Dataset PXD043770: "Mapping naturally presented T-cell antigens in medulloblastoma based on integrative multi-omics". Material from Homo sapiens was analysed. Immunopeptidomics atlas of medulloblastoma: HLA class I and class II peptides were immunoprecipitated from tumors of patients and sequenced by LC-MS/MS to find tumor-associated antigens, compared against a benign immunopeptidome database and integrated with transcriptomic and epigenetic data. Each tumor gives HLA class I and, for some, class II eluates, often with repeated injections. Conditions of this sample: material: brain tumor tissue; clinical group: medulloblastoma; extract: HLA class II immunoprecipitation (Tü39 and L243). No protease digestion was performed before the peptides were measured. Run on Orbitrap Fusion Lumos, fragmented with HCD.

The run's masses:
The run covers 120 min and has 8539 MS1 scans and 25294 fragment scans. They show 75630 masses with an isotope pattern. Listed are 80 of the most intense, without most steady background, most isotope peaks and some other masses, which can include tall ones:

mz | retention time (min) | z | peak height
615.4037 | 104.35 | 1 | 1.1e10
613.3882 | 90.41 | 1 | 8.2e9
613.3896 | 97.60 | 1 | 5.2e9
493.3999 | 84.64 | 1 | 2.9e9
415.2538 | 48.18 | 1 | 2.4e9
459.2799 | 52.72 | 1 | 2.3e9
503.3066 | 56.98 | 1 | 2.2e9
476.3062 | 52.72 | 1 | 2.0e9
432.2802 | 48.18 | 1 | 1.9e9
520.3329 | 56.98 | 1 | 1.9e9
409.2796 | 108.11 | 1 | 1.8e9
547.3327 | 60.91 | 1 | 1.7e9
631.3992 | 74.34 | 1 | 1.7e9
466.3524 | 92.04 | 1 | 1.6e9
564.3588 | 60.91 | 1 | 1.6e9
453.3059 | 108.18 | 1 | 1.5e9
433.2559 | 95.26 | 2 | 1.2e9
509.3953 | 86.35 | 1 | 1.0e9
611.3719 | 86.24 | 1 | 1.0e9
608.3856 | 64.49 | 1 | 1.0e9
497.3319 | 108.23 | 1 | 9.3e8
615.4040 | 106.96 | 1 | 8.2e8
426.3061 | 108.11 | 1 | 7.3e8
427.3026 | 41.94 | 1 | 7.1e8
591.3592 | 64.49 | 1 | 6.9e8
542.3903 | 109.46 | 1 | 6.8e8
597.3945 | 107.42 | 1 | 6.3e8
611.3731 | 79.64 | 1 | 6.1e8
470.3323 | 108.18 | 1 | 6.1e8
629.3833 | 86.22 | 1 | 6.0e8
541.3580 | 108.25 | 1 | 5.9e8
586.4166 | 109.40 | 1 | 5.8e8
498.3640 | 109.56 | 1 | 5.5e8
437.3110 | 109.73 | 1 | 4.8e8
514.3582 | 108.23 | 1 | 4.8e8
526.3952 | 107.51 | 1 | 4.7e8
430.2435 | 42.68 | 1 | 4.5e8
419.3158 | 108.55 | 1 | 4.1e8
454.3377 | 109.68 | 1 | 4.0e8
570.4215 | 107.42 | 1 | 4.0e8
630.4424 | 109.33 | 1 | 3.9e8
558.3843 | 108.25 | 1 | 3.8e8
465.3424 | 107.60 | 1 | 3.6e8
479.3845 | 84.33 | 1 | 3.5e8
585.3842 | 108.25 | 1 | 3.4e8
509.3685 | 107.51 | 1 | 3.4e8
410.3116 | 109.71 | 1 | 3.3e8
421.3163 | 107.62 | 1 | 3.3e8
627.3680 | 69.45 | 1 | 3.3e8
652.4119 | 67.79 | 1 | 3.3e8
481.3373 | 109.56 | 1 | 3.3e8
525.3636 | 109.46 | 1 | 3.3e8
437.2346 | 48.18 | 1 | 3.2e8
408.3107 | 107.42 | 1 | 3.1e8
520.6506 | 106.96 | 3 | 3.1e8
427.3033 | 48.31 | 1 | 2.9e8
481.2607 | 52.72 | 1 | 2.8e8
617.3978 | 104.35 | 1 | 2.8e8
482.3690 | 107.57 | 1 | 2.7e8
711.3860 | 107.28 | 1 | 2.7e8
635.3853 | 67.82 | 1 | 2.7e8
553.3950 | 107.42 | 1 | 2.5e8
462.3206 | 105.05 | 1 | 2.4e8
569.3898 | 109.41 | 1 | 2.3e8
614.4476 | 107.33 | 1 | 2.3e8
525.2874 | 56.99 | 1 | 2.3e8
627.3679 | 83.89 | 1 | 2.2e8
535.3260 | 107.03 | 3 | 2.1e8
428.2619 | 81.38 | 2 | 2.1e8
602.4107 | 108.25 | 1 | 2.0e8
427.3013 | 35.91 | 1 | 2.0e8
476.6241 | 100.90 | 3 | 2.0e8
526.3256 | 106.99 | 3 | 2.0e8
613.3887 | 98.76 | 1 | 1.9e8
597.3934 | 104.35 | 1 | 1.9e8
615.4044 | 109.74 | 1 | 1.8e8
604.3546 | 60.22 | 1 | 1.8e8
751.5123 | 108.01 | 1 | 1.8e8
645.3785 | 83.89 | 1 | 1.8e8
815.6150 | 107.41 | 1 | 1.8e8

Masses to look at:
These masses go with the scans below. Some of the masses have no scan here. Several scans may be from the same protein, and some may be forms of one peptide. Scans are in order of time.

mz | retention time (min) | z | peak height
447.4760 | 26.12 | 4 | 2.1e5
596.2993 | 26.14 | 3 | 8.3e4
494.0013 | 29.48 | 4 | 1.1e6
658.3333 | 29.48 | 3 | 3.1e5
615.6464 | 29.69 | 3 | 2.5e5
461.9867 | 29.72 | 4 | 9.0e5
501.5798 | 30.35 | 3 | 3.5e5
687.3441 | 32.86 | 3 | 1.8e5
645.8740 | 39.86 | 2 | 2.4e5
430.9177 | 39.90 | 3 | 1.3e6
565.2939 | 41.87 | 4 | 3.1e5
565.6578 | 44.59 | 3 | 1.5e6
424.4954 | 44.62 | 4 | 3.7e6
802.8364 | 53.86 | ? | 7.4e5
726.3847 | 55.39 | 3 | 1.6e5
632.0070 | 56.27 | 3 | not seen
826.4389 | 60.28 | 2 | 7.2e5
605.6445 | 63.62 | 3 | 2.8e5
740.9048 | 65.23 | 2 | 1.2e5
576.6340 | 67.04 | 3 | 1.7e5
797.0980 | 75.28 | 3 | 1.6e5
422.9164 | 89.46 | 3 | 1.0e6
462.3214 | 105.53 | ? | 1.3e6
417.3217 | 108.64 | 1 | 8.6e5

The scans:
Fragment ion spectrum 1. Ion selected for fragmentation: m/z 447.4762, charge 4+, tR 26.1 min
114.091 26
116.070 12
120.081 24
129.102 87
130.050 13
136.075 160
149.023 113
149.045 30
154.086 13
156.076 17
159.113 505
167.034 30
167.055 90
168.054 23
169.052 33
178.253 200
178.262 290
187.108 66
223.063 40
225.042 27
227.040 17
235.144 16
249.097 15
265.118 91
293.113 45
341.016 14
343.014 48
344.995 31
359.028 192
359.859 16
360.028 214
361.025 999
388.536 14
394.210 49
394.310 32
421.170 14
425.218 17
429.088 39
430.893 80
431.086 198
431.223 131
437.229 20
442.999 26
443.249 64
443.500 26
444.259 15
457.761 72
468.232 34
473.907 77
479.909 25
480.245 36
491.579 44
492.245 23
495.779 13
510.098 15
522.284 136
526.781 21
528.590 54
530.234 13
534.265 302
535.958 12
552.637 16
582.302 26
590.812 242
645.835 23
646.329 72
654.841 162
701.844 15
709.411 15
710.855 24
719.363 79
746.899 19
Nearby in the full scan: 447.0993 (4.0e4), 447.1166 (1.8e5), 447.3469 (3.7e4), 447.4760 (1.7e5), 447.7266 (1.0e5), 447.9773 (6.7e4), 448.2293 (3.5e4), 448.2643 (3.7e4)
Best candidate: SVYEQHESTPLRGRQ
Confidence: 0.90
Protein: Fibronectin (FN1, P02751)
Peak assignments: 159.113: a2, 534.265: y13+++, 590.812: y10++, 654.841: y11++, 136.075: Y immonium, 522.284: y9++, 719.363: y12++, 646.329: y11-NH3++, 457.761: y8++, 187.108: b2, 394.210: y10+++, 480.245: y12+++ isotope, 582.302: y10-NH3++, 479.909: y12+++, 710.855: y12-NH3++, 645.835: y11-H2O++, 709.411: y6-NH3, 421.170: int(YEQ), 130.050: y1-NH3

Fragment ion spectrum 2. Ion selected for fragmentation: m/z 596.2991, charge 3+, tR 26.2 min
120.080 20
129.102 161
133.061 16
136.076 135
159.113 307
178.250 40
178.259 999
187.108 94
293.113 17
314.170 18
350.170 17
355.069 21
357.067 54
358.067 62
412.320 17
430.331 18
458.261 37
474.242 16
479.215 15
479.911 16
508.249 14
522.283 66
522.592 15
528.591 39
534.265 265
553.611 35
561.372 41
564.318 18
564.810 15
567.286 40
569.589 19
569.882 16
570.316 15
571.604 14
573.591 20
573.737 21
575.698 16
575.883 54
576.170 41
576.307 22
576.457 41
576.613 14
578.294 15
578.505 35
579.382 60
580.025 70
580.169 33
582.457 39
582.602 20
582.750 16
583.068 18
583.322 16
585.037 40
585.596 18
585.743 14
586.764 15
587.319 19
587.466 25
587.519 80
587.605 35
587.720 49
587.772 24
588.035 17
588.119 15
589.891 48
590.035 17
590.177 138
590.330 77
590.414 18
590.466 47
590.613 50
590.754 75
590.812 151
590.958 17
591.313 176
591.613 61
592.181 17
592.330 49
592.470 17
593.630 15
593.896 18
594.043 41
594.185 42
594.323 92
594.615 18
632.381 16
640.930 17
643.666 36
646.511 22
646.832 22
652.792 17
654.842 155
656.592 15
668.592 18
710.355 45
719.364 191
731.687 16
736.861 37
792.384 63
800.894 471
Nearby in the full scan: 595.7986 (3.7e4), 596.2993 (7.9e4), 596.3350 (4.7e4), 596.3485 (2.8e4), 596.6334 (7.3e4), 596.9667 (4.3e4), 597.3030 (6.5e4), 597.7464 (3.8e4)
The same neutral mass as scan 1, at another charge and at about the same time. Shared peaks include that scan's b2, y9++, y10++, y11++, y12++, y12+++ and y13+++.
Best candidate: SVYEQHESTPLRGRQ
Confidence: 0.90
Protein: Fibronectin (FN1, P02751)
Peak assignments: 800.894: y13++, 159.113: a2, 534.265: y13+++, 719.364: y12++, 591.313: y10++ isotope, 654.842: y11++, 590.812: y10++, 136.076: Y immonium, 187.108: b2, 522.283: y9++, 792.384: y13-NH3++, 710.355: y12-H2O++, 567.286: y14+++, 350.170: b3, 479.911: y12+++, 479.215: b4

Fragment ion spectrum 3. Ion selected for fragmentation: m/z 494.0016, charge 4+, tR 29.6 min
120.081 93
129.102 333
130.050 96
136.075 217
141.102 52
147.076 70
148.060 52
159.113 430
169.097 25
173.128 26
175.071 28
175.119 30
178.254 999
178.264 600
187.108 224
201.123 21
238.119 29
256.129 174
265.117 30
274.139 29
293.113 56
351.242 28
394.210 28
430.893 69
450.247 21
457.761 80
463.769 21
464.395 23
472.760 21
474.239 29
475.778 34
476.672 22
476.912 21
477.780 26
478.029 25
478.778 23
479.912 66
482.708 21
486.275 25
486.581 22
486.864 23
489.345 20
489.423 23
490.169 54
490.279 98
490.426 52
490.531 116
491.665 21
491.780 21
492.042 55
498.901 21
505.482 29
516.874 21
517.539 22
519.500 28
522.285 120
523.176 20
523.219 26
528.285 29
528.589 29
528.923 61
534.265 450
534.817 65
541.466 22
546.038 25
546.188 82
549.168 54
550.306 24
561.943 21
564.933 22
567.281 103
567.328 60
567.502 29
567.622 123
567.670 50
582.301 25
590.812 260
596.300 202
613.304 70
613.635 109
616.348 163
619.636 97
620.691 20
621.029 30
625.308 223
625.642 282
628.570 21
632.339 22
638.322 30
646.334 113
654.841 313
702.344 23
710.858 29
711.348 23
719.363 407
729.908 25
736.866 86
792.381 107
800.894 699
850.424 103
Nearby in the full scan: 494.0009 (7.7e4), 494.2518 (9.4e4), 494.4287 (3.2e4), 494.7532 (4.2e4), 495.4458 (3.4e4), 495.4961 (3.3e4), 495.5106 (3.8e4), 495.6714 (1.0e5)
Against scan 1, the neutral mass is about 186.10 Da heavier. The peaks in common include that scan's y8++, y9++, y10++, y10+++, y11++, y12++, y12+++ and y13+++.
Best candidate: VSSVYEQHESTPLRGRQ
Confidence: 0.99
Protein: Fibronectin (FN1, P02751)
Peak assignments: 800.894: y13++, 534.265: y13+++, 159.113: a2, 719.363: y12++, 654.841: y11++, 625.642: y16+++ isotope, 590.812: y10++, 187.108: b2, 625.308: y16+++, 136.075: Y immonium, 596.300: y15+++, 256.129: b3-H2O, 522.285: y9++, 646.334: y11-NH3++, 792.381: y13-NH3++, 850.424: y14++, 130.050: y1-NH3, 457.761: y8++, 147.076: y1, 479.912: y12+++, 293.113: int(YE), 265.117: int(YE-CO), 274.139: b3, 175.071: int(SS), 394.210: y10+++, 169.097: b2-H2O, 582.301: y10-NH3++

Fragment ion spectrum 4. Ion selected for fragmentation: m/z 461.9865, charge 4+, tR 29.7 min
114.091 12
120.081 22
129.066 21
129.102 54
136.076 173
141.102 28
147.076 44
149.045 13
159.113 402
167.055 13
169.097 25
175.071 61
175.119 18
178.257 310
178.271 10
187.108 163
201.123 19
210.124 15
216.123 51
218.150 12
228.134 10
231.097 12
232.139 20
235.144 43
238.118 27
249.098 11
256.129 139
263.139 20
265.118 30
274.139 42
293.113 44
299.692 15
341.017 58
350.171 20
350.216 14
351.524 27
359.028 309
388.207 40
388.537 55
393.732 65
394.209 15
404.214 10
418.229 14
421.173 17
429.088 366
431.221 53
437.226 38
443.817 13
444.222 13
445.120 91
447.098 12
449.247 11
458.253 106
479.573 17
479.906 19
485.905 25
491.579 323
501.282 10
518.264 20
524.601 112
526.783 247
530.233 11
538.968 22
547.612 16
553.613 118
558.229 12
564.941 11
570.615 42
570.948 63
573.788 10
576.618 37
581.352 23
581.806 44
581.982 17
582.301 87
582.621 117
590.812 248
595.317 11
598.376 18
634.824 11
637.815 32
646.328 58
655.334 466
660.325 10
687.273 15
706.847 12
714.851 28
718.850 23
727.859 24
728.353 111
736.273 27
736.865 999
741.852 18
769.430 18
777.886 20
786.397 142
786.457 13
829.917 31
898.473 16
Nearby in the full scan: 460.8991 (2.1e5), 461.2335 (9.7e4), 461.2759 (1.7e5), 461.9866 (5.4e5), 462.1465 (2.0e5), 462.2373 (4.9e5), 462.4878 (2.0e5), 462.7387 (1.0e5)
Compared with scan 3, the neutral mass is about 128.06 Da lighter. Shared peaks include scan 3's b2 and b3. Moved by the same mass, divided by the ion's charge: that scan's y8++ to 393.732 (y7++ here), y9++ to 458.253 (y8++ here), y10++ to 526.783 (y9++ here), y10+++ to 351.524 (y9+++ here), y11++ to 590.812 (y10++ here).
Best candidate: VSSVYEQHESTPLRGR
Confidence: 0.99
Protein: Fibronectin (FN1, P02751)
Peak assignments: 736.865: y12++, 655.334: y11++, 159.113: a2, 491.579: y12+++, 590.812: y10++, 526.783: y9++, 136.076: Y immonium, 187.108: b2, 786.397: y13++, 256.129: b3-H2O, 553.613: y14+++, 582.621: y15+++, 524.601: y13+++, 728.353: y12-NH3++, 458.253: y8++, 582.301: y10-NH3++, 393.732: y7++, 175.071: int(SS), 646.328: y11-H2O++, 581.806: y10-H2O++, 147.076: int(SS-CO), 293.113: int(YE), 235.144: int(VY-CO), 274.139: b3, 437.226: y11+++, 829.917: y14++, 265.118: int(YE-CO), 351.524: y9+++, 169.097: b2-H2O, 727.859: y12-H2O++, 581.352: y5-NH3, 263.139: int(VY), 232.139: y2, 350.171: int(SVY), 777.886: y13-NH3++, 518.264: b5-H2O, 769.430: y7-NH3, 598.376: y5, 175.119: y1, 421.173: int(YEQ), 898.473: y8-NH3, 394.209: y10+++, 299.692: y5++, 350.216: y6++, 786.457: y7, 558.229: int(YEQH), 449.247: y8-H2O++

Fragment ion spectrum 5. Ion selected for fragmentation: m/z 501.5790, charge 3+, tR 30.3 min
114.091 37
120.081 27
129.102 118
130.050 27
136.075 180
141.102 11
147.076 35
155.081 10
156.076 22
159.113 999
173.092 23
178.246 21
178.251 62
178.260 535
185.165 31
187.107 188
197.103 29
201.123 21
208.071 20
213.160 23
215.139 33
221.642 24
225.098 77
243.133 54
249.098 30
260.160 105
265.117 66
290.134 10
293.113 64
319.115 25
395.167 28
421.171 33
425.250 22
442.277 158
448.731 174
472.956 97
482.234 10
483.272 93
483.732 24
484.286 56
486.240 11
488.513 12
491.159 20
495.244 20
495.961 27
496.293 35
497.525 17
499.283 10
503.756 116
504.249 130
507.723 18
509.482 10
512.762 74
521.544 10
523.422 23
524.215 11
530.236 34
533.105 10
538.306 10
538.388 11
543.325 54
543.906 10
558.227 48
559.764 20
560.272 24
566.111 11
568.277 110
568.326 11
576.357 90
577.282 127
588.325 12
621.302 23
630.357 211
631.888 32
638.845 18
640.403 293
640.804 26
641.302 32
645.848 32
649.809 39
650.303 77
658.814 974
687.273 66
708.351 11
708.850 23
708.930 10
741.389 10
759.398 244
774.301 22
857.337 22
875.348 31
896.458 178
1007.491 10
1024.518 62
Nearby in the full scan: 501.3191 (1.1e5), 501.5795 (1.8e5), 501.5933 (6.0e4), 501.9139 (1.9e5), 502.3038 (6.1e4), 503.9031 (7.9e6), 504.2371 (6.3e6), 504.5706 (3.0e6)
Compared with scan 2, this peptide measures about 284.16 Da lighter. Recurring here: that scan's b2. Shifted by that mass, divided by the ion's charge: scan 2's y10++ to 448.731 (y8++ here), y11++ to 512.762 (y9++ here), y12++ to 577.282 (y10++ here), y13++ to 658.814 (y11++ here).
Best candidate: SVYEQHESTPLRG
Confidence: 0.99
Protein: Fibronectin (FN1, P02751)
Peak assignments: 159.113: a2, 658.814: y11++, 759.398: y7, 630.357: y6, 187.107: b2, 136.075: Y immonium, 896.458: y8, 448.731: y8++, 442.277: y4, 504.249: y9-NH3++, 577.282: y10++, 503.756: y9-H2O++, 568.277: y10-H2O++, 650.303: y11-NH3++, 512.762: y9++, 265.117: int(YE-CO), 293.113: int(YE), 1024.518: y9, 543.325: y5, 558.227: int(YEQH), 649.809: y11-H2O++, 421.171: int(YEQ), 395.167: int(EQH), 221.642: y4++, 425.250: y4-NH3, 708.351: y12++, 1007.491: y9-NH3, 741.389: y7-H2O

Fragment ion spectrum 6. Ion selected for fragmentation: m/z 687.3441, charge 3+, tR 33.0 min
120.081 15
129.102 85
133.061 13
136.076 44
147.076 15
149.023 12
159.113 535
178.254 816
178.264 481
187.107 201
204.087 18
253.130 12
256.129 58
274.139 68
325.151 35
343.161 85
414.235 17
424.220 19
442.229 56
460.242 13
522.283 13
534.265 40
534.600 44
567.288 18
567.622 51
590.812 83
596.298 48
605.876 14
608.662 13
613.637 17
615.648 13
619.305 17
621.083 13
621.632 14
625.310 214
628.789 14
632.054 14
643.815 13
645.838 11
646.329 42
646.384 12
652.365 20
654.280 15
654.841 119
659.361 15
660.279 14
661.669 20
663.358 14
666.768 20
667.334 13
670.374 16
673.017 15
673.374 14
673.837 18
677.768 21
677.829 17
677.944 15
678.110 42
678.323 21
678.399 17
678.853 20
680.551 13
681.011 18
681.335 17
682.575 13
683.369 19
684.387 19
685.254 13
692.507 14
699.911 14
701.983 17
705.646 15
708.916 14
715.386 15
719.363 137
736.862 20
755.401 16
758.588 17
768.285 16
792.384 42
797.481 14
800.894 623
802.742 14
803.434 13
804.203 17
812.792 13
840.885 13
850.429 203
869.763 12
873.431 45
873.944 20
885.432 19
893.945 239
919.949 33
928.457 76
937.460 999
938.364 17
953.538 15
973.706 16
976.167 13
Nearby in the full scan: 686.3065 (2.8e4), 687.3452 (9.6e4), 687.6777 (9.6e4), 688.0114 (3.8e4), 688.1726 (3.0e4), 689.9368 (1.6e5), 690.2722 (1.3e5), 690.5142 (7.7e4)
Against scan 3, the neutral mass is about 87.03 Da heavier. Shared peaks include scan 3's y9++, y10++, y11++, y12++, y13++, y14++, y15+++ and y16+++. Shifted by that mass: scan 3's b2 to 274.139 (b3 here).
Best candidate: SVSSVYEQHESTPLRGRQ
Confidence: 0.99
Protein: Fibronectin (FN1, P02751)
Peak assignments: 937.460: y16++, 800.894: y13++, 159.113: a2, 893.945: y15++, 625.310: y16+++, 850.429: y14++, 187.107: b2, 719.363: y12++, 654.841: y11++, 343.161: b4-H2O, 590.812: y10++, 928.457: y16-H2O++, 274.139: b3, 256.129: b3-H2O, 442.229: b5-H2O, 596.298: y15+++, 136.076: Y immonium, 792.384: y13-NH3++, 646.329: y11-NH3++, 885.432: y15-NH3++, 681.335: p-H2O+++, 147.076: y1, 522.283: y9++, 460.242: b5, 645.838: y11-H2O++

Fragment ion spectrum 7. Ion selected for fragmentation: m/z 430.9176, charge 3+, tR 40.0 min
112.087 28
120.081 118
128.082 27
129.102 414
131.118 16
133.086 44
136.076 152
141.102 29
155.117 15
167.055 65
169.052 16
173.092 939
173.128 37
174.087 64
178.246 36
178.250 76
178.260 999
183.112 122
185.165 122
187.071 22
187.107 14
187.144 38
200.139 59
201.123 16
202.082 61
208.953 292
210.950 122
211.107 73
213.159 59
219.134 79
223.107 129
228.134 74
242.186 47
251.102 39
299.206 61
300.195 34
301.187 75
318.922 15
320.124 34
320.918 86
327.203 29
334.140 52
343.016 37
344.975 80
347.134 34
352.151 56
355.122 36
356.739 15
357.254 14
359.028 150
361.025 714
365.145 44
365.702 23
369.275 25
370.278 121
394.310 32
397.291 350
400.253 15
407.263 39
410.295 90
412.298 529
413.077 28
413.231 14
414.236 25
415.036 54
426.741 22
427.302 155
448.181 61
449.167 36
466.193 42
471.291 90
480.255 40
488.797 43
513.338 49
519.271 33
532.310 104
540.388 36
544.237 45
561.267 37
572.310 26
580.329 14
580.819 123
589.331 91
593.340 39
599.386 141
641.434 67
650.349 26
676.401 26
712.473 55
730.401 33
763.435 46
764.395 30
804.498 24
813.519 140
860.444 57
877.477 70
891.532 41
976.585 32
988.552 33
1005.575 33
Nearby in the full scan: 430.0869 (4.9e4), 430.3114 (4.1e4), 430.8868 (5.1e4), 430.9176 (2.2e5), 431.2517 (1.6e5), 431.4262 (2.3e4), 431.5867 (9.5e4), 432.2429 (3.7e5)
Best candidate: LNSYTIKGLKPG
Confidence: 0.99
Protein: Fibronectin (FN1, P02751)
Peak assignments: 173.092: y2, 427.302: int(KGLK), 136.076: Y immonium, 599.386: y6, 813.519: y8, 580.819: y11-NH3++, 532.310: y10++, 589.331: y11++, 471.291: y5, 301.187: y3, 228.134: b2, 211.107: b2-NH3, 877.477: b8, 299.206: int(IKG), 200.139: a2, 860.444: b8-NH3, 352.151: int(SYT), 712.473: y7, 334.140: int(SYT-H2O), 365.145: int(NSY), 488.797: y9++, 466.193: int(NSYT), 407.263: y8++, 561.267: b5-H2O, 347.134: int(NSY-H2O), 300.195: y6++, 976.585: y9, 400.253: int(TIKG), 356.739: y7++, 580.329: y11-H2O++

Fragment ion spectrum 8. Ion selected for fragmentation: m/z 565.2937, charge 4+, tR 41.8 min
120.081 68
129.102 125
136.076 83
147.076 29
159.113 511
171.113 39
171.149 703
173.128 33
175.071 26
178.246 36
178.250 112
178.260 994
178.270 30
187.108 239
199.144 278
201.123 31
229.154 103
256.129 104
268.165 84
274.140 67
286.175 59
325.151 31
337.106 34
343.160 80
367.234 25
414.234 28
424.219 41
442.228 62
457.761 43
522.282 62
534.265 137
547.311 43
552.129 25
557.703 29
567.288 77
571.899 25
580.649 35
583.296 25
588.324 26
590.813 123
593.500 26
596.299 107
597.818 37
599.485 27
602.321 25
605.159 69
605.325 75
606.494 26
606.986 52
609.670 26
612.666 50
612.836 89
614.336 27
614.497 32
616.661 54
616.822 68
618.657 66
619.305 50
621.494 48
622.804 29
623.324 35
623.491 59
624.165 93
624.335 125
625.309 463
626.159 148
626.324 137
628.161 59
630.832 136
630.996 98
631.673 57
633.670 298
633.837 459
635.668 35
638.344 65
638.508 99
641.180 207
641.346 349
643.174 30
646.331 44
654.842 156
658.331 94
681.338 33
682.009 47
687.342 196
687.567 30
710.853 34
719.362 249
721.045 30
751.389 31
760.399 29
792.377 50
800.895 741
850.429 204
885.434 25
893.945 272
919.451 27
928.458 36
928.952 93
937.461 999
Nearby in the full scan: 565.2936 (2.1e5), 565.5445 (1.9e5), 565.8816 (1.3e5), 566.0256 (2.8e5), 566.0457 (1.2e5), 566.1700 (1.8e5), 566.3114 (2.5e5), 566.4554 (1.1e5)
Relative to scan 6, the neutral mass is about 198.14 Da heavier. The peaks in common include that scan's y11++, y12++, y13++, y14++, y15++, y15+++, y16++ and y16+++.
Best candidate: VVSVSSVYEQHESTPLRGRQ
Confidence: 0.99
Protein: Fibronectin (FN1, P02751)
Peak assignments: 937.461: y16++, 800.895: y13++, 171.149: a2, 159.113: int(VS-CO), 625.309: y16+++, 199.144: b2, 893.945: y15++, 719.362: y12++, 187.108: int(VS), 850.429: y14++, 687.342: y18+++, 654.842: y11++, 534.265: y13+++, 590.813: y10++, 596.299: y15+++, 256.129: int(SVS-H2O), 658.331: y17+++, 928.952: y16-NH3++, 268.165: b3-H2O, 136.076: Y immonium, 567.288: y14+++, 274.140: int(SVS), 522.282: y9++, 286.175: b3, 792.377: y13-NH3++, 646.331: y11-NH3++, 457.761: y8++, 928.458: y16-H2O++, 710.853: y12-NH3++, 147.076: y1, 175.071: int(SS), 885.434: y15-NH3++, 367.234: b4-H2O

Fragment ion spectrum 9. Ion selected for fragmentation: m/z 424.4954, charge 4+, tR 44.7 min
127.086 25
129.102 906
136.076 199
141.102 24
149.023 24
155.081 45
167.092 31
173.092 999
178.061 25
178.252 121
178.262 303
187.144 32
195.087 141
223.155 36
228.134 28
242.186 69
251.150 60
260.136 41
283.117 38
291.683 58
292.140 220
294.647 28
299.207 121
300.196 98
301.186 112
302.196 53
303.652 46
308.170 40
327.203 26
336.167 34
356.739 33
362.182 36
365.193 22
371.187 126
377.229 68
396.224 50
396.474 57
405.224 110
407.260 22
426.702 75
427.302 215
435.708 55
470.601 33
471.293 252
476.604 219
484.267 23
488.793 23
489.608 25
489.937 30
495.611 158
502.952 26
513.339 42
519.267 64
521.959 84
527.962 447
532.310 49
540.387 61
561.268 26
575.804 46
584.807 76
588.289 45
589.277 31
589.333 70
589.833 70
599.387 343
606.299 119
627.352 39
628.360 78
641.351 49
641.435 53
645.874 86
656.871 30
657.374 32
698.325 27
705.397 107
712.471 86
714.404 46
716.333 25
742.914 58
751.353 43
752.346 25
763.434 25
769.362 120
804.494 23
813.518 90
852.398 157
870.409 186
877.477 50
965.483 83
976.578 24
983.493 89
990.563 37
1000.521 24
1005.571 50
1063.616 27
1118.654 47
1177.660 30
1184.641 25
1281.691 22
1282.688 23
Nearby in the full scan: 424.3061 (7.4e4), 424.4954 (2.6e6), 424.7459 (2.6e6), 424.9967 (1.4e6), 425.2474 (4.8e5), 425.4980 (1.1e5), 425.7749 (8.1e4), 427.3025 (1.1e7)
Compared with scan 7, this peptide measures about 404.22 Da heavier. Shared peaks include that scan's y7, y7++, y8, y8++, y9, y9++, y10++ and y11++. Moved by the same mass: scan 7's b8 to 1281.691 (b12 here).
Best candidate: IPGHLNSYTIKGLKPG
Confidence: 0.99
Protein: Fibronectin (FN1, P02751)
Peak assignments: 173.092: y2, 527.962: y15+++, 599.387: y6, 471.293: y5, 292.140: int(PGH), 476.604: y13+++, 427.302: int(KGLK), 136.076: Y immonium, 495.611: y14+++, 195.087: int(GH), 299.207: int(IKG), 606.299: int(PGHLNS), 301.186: y3, 405.224: b4, 705.397: y13-H2O++, 300.196: y6++, 813.518: y8, 983.493: b9, 645.874: y12++, 712.471: y7, 965.483: b9-H2O, 589.833: y11++ isotope, 589.333: y11++, 242.186: int(IK), 377.229: a4, 519.267: int(PGHLN), 251.150: int(HL), 742.914: y14++, 291.683: y6-NH3++, 396.474: y15++++ isotope, 396.224: y15++++, 641.351: b12++, 532.310: y10++, 714.404: y13++, 155.081: y2-H2O, 308.170: int(GHL), 223.155: int(HL-CO), 356.739: y7++, 167.092: int(GH-CO), 1177.660: y11, 228.134: int(LN), 1063.616: y10, 976.578: y9, 488.793: y9++, 1282.688: b12 isotope, 407.260: y8++, 1281.691: b12, 365.193: int(HLN)

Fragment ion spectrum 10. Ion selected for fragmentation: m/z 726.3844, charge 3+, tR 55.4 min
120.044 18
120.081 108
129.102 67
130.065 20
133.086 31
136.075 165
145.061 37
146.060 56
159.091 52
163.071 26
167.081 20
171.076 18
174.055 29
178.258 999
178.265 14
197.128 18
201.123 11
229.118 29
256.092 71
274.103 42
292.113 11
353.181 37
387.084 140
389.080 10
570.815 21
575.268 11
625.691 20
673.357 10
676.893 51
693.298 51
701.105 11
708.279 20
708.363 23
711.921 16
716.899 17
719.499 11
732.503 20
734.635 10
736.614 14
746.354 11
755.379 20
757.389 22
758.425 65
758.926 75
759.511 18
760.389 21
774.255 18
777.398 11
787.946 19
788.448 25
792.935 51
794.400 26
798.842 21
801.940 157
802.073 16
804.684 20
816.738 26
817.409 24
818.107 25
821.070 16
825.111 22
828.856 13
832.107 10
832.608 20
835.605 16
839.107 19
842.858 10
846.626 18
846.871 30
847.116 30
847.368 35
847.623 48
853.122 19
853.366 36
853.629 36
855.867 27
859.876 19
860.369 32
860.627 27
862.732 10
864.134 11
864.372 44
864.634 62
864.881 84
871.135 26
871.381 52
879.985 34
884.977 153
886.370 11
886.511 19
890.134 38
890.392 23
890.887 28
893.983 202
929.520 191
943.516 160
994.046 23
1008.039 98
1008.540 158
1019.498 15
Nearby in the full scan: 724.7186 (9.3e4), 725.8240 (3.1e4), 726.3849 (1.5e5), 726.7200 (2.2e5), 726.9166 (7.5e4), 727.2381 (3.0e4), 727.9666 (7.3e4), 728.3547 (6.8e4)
Best candidate: RPQAPITGYRIVYSPSVEGS
Confidence: 0.90
Protein: Fibronectin (FN1, P02751)
Peak assignments: 893.983: b16++, 136.075: Y immonium, 943.516: b17++, 1008.540: b18++ isotope, 801.940: b14++, 884.977: b16-H2O++, 1008.039: b18++, 758.926: b13++ isotope, 758.425: b13++, 792.935: b14-H2O++, 676.893: b12++, 274.103: y3-H2O, 145.061: y2-H2O, 163.071: y2, 570.815: b10++, 1019.498: y10-H2O, 292.113: y3, 575.268: y6

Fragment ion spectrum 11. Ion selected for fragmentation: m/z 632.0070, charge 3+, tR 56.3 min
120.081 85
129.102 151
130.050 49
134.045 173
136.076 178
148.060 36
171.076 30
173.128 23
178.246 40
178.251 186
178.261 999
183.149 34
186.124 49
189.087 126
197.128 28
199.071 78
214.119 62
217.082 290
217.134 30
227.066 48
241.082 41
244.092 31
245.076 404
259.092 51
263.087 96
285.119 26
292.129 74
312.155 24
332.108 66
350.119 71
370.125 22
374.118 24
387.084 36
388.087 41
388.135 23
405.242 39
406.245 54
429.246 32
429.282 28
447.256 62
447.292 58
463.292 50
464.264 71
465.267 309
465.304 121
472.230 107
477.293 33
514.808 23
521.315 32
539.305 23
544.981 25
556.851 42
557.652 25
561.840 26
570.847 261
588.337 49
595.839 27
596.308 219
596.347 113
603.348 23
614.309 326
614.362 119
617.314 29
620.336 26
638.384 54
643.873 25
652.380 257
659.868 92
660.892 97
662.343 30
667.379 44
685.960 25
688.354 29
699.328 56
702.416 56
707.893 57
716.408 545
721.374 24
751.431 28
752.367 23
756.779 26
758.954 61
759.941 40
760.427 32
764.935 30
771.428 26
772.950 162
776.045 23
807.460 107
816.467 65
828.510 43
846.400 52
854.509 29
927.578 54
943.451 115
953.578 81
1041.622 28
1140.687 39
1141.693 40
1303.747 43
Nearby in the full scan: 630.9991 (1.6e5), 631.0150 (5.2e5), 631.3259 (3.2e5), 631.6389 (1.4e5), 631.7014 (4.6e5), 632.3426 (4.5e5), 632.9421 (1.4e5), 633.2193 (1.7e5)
Best candidate: LPGRKYIVNVYQISED
Confidence: 0.99
Protein: Fibronectin (FN1, P02751)
Peak assignments: 716.408: b12++, 245.076: y2-H2O, 570.847: b10++, 652.380: b11++, 136.076: Y immonium, 134.045: y1, 772.950: b13++, 807.460: b14-H2O++, 263.087: y2, 350.119: y3, 332.108: y3-H2O, 816.467: b14++, 707.893: b12-NH3++, 406.245: b7-NH3++, 927.578: b8, 1303.747: b11, 828.510: b7, 1141.693: b10 isotope, 1140.687: b10, 183.149: a2, 521.315: b9++, 1041.622: b9, 561.840: b10-H2O++
Likely interfering peptide: AGDLQKKLVPFATELHE, 3+, precursor 632.68. Ions: 148.060: y1, 244.092: b3, 285.119: y2, 699.328: y6, 846.400: y7, 854.509: b8, 943.451: y8, 953.578: b9

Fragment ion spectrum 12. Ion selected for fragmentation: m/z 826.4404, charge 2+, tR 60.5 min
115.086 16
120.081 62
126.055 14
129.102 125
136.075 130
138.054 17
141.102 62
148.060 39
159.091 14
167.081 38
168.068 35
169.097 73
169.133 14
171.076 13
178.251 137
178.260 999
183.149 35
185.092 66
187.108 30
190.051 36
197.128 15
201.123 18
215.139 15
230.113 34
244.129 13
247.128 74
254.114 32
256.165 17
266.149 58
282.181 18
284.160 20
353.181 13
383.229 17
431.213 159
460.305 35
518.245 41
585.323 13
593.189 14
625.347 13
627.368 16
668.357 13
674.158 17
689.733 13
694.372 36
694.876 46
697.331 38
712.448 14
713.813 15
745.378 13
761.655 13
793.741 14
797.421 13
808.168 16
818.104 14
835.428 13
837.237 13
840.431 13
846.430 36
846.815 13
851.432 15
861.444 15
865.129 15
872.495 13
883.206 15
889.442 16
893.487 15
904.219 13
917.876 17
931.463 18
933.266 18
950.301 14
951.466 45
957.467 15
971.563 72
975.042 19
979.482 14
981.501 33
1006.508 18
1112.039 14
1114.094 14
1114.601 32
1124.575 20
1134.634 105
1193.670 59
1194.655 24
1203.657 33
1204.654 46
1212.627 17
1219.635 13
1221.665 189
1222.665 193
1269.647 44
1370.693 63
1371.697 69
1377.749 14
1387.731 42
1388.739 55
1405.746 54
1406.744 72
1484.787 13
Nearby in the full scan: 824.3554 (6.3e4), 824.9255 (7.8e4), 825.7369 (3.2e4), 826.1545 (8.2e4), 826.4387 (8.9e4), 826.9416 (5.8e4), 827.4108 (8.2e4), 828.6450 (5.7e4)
Best candidate: APITGYRIVYSPSVE
Confidence: 0.99
Protein: Fibronectin (FN1, P02751)
Peak assignments: 1222.665: b11 isotope, 1221.665: b11, 431.213: y4, 136.075: Y immonium, 1134.634: b10, 247.128: y2, 169.097: b2, 971.563: b9, 1406.744: b13 isotope, 1371.697: y12 isotope, 1370.693: y12, 141.102: a2, 1193.670: a11, 266.149: int(PSV-H2O), 1388.739: b13-H2O isotope, 1405.746: b13, 694.876: b13-H2O++ isotope, 1204.654: b11-H2O isotope, 1269.647: y11, 1387.731: b13-H2O, 518.245: y5, 148.060: y1, 694.372: b13-H2O++, 1203.657: b11-H2O, 284.160: int(PSV), 282.181: b3, 383.229: b4, 1212.627: y10, 1377.749: a13, 872.495: b8

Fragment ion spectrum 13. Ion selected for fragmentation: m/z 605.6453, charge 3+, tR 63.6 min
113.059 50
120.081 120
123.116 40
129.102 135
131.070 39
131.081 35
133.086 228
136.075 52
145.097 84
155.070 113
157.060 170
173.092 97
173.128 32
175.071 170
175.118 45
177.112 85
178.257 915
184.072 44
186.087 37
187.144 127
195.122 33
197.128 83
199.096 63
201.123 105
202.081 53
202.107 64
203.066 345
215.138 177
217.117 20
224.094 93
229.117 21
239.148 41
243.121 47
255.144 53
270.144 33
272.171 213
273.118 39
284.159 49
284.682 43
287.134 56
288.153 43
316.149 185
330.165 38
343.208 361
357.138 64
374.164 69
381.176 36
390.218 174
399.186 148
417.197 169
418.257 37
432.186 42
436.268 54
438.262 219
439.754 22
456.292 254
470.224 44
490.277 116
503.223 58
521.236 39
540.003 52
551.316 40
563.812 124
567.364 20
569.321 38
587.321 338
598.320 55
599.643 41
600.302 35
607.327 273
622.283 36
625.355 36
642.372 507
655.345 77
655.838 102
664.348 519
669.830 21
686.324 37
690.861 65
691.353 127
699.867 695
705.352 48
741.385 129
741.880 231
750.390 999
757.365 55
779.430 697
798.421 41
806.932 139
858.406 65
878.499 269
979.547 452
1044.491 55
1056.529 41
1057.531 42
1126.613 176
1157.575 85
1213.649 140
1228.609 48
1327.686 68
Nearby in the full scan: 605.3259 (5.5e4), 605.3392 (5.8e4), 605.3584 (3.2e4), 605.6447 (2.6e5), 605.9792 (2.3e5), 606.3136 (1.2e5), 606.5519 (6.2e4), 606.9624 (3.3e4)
Best candidate: SDITANSFTVHWIAPR
Confidence: 0.99
Protein: Fibronectin (FN1, P02751)
Peak assignments: 750.390: y13++, 779.430: y6, 699.867: y12++, 664.348: y11++, 642.372: y5, 979.547: y8, 343.208: y3, 203.066: b2, 607.327: y10++, 878.499: y7, 456.292: y4, 741.880: y13-NH3++, 272.171: y2, 316.149: b3, 215.138: int(IT), 1126.613: y9, 390.218: y6++, 175.071: a2, 417.197: b4, 399.186: b4-H2O, 1213.649: y10, 806.932: y14++, 741.385: y13-H2O++, 691.353: y12-NH3++, 187.144: int(IT-CO), 563.812: y9++, 120.081: F immonium, 490.277: y8++, 201.123: int(TV), 655.838: y11-NH3++, 173.092: int(TA), 145.097: int(TA-CO), 197.128: int(IT-H2O), 655.345: y11-H2O++, 374.164: int(TANS), 1327.686: y11, 690.861: y12-H2O++, 287.134: int(TAN), 598.320: y10-H2O++, 202.081: int(NS), 255.144: y2-NH3, 175.118: y1, 184.072: int(NS-H2O), 470.224: b5-H2O, 288.153: a3, 798.421: y14-NH3++, 599.643: p-H2O+++, 273.118: int(ANS), 330.165: int(DIT), 186.087: int(AN), 173.128: int(TV-CO), 439.754: y7++, 229.117: int(DI)

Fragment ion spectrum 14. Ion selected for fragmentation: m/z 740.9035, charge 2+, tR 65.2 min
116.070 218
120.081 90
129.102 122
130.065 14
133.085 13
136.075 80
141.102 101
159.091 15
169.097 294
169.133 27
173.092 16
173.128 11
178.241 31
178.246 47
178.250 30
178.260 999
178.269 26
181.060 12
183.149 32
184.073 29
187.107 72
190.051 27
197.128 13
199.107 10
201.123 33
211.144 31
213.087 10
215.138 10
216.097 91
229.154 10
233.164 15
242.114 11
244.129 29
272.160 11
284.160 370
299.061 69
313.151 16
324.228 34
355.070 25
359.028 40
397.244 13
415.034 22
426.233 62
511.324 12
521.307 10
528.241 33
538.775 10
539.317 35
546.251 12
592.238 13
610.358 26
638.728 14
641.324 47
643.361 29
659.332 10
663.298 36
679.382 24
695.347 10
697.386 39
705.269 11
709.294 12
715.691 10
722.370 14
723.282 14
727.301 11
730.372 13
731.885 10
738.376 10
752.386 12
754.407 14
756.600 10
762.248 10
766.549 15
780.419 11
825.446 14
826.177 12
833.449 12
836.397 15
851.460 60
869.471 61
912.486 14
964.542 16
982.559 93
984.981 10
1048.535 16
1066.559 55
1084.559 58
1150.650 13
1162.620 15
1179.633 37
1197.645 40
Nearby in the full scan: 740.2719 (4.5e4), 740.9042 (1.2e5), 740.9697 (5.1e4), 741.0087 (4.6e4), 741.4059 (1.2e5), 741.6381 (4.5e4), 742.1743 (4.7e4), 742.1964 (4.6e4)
Best candidate: SQPLIGTQSTAIPAP
Confidence: 0.99
Protein: Fibronectin (FN1, P02751)
Peak assignments: 284.160: y3, 169.097: y2-H2O, 116.070: y1, 216.097: b2, 187.107: y2, 426.233: b4, 1084.559: b11, 1066.559: b11-H2O, 1197.645: b12, 697.386: b7, 1179.633: b12-H2O, 539.317: b5, 324.228: int(PLI), 610.358: int(PLIGTQ), 679.382: b7-H2O, 313.151: b3, 825.446: b8, 1150.650: y12-H2O, 397.244: y4, 511.324: a5, 272.160: int(IGT), 521.307: b5-H2O

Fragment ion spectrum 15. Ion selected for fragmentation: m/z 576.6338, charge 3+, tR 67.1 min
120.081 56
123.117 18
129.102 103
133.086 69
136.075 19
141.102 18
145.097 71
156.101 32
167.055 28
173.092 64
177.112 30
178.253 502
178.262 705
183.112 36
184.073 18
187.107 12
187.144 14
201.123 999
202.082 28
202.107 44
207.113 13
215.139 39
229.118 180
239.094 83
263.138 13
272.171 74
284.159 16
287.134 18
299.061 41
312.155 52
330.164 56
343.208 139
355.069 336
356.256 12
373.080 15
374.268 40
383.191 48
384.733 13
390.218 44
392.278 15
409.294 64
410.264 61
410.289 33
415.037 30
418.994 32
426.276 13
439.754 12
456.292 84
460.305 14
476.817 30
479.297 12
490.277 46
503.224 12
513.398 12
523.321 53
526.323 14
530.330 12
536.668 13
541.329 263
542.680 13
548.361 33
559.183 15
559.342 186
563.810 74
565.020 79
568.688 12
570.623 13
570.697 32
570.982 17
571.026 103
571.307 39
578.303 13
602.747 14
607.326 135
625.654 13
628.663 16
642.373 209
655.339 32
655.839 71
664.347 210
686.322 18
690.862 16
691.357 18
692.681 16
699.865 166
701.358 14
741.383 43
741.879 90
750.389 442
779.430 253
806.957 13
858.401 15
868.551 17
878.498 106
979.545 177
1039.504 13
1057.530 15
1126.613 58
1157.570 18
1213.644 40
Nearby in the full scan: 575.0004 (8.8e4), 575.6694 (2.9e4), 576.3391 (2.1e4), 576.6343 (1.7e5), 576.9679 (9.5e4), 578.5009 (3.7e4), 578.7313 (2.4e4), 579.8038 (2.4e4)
Against scan 13, this peptide measures about 87.03 Da lighter. Recurring here: that scan's y8++, y9, y9++, y10, y10++, y11++, y12++ and y13++. Moved by the same mass: scan 13's b3 to 229.118 (b2 here), b4 to 330.164 (b3 here).
Best candidate: DITANSFTVHWIAPR
Confidence: 0.99
Protein: Fibronectin (FN1, P02751)
Peak assignments: 201.123: a2, 750.389: y13++, 779.430: y6, 664.347: y11++, 642.373: y5, 229.118: b2, 979.545: y8, 699.865: y12++, 343.208: y3, 607.326: y10++, 878.498: y7, 741.879: y13-NH3++, 456.292: y4, 272.171: y2, 563.810: y9++, 145.097: int(TA-CO), 655.839: y11-NH3++, 173.092: int(TA), 1126.613: y9, 330.164: b3, 120.081: F immonium, 312.155: b3-H2O, 383.191: b4-H2O, 490.277: y8++, 390.218: y6++, 741.383: y13-H2O++, 1213.644: y10, 215.139: int(IT), 655.339: y11-H2O++, 202.082: int(NS), 184.073: int(NS-H2O), 287.134: int(TAN), 691.357: y12-NH3++, 690.862: y12-H2O++, 187.144: int(IT-CO), 570.623: p-H2O+++, 439.754: y7++

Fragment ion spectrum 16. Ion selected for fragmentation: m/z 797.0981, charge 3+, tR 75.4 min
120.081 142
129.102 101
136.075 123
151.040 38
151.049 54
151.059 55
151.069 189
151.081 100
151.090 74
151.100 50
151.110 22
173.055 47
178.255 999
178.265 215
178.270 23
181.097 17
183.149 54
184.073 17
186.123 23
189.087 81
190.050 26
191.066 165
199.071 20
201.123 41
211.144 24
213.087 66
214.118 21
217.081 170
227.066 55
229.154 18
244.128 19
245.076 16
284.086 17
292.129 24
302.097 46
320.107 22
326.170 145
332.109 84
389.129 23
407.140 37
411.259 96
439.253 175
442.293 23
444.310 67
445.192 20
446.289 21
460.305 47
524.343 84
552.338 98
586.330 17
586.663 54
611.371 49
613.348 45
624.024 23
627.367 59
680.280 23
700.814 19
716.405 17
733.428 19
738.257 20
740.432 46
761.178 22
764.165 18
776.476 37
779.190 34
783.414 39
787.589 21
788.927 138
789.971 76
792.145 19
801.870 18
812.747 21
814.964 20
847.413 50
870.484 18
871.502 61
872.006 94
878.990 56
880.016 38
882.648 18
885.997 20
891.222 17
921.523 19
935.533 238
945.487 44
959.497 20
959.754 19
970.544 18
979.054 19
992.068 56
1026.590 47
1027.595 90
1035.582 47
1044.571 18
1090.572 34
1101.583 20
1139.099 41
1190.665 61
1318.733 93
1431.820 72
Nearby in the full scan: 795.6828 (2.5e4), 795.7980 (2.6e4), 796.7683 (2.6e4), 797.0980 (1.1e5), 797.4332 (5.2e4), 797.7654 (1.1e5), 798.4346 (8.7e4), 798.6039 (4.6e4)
Best candidate: IPDLLPGRKYIVNVYQISEDG
Confidence: 0.99
Protein: Fibronectin (FN1, P02751)
Peak assignments: 935.533: b16++, 439.253: b4, 191.066: y2, 326.170: b3, 136.075: Y immonium, 552.338: b5, 411.259: a4, 872.006: b15++ isotope, 332.109: int(SED), 524.343: a5, 789.971: b14++, 871.502: b15++, 992.068: b17++, 183.149: a2, 173.055: y2-H2O, 1035.582: b18++, 1026.590: b18-H2O++, 302.097: y3-H2O, 740.432: b13++, 407.140: y4, 211.144: b2, 389.129: y4-H2O, 320.107: y3, 445.192: int(ISED)

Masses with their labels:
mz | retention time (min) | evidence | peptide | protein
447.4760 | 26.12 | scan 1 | SVYEQHESTPLRGRQ | FN1
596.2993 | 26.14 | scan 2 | SVYEQHESTPLRGRQ | FN1
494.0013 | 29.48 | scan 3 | VSSVYEQHESTPLRGRQ | FN1
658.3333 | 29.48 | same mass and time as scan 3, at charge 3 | VSSVYEQHESTPLRGRQ | FN1
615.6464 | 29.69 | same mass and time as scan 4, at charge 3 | VSSVYEQHESTPLRGR | FN1
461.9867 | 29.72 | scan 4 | VSSVYEQHESTPLRGR | FN1
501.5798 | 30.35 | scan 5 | SVYEQHESTPLRG | FN1
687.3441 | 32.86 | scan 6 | SVSSVYEQHESTPLRGRQ | FN1
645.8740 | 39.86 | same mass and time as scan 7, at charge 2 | LNSYTIKGLKPG | FN1
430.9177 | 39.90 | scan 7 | LNSYTIKGLKPG | FN1
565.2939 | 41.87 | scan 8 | VVSVSSVYEQHESTPLRGRQ | FN1
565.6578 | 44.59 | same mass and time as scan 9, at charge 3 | IPGHLNSYTIKGLKPG | FN1
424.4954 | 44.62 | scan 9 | IPGHLNSYTIKGLKPG | FN1
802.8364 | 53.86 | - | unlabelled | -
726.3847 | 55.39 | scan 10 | RPQAPITGYRIVYSPSVEGS | FN1
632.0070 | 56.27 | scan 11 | LPGRKYIVNVYQISED | FN1
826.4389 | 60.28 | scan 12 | APITGYRIVYSPSVE | FN1
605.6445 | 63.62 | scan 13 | SDITANSFTVHWIAPR | FN1
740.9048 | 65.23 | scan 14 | SQPLIGTQSTAIPAP | FN1
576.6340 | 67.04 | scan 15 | DITANSFTVHWIAPR | FN1
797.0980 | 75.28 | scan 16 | IPDLLPGRKYIVNVYQISEDG | FN1
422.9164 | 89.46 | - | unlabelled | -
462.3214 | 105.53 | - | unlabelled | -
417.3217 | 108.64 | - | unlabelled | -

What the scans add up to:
- Scans 1, 2, 3, 4, 5, 6, 7, 8, 9, 10, 11, 12, 13, 14, 15 and 16: 15 peptides of Fibronectin (FN1, P02751). These scans cover residues 659-674, 777-797, 833-852, 1426-1445, 1458-1473 and 1802-1816 of its 2477 residues.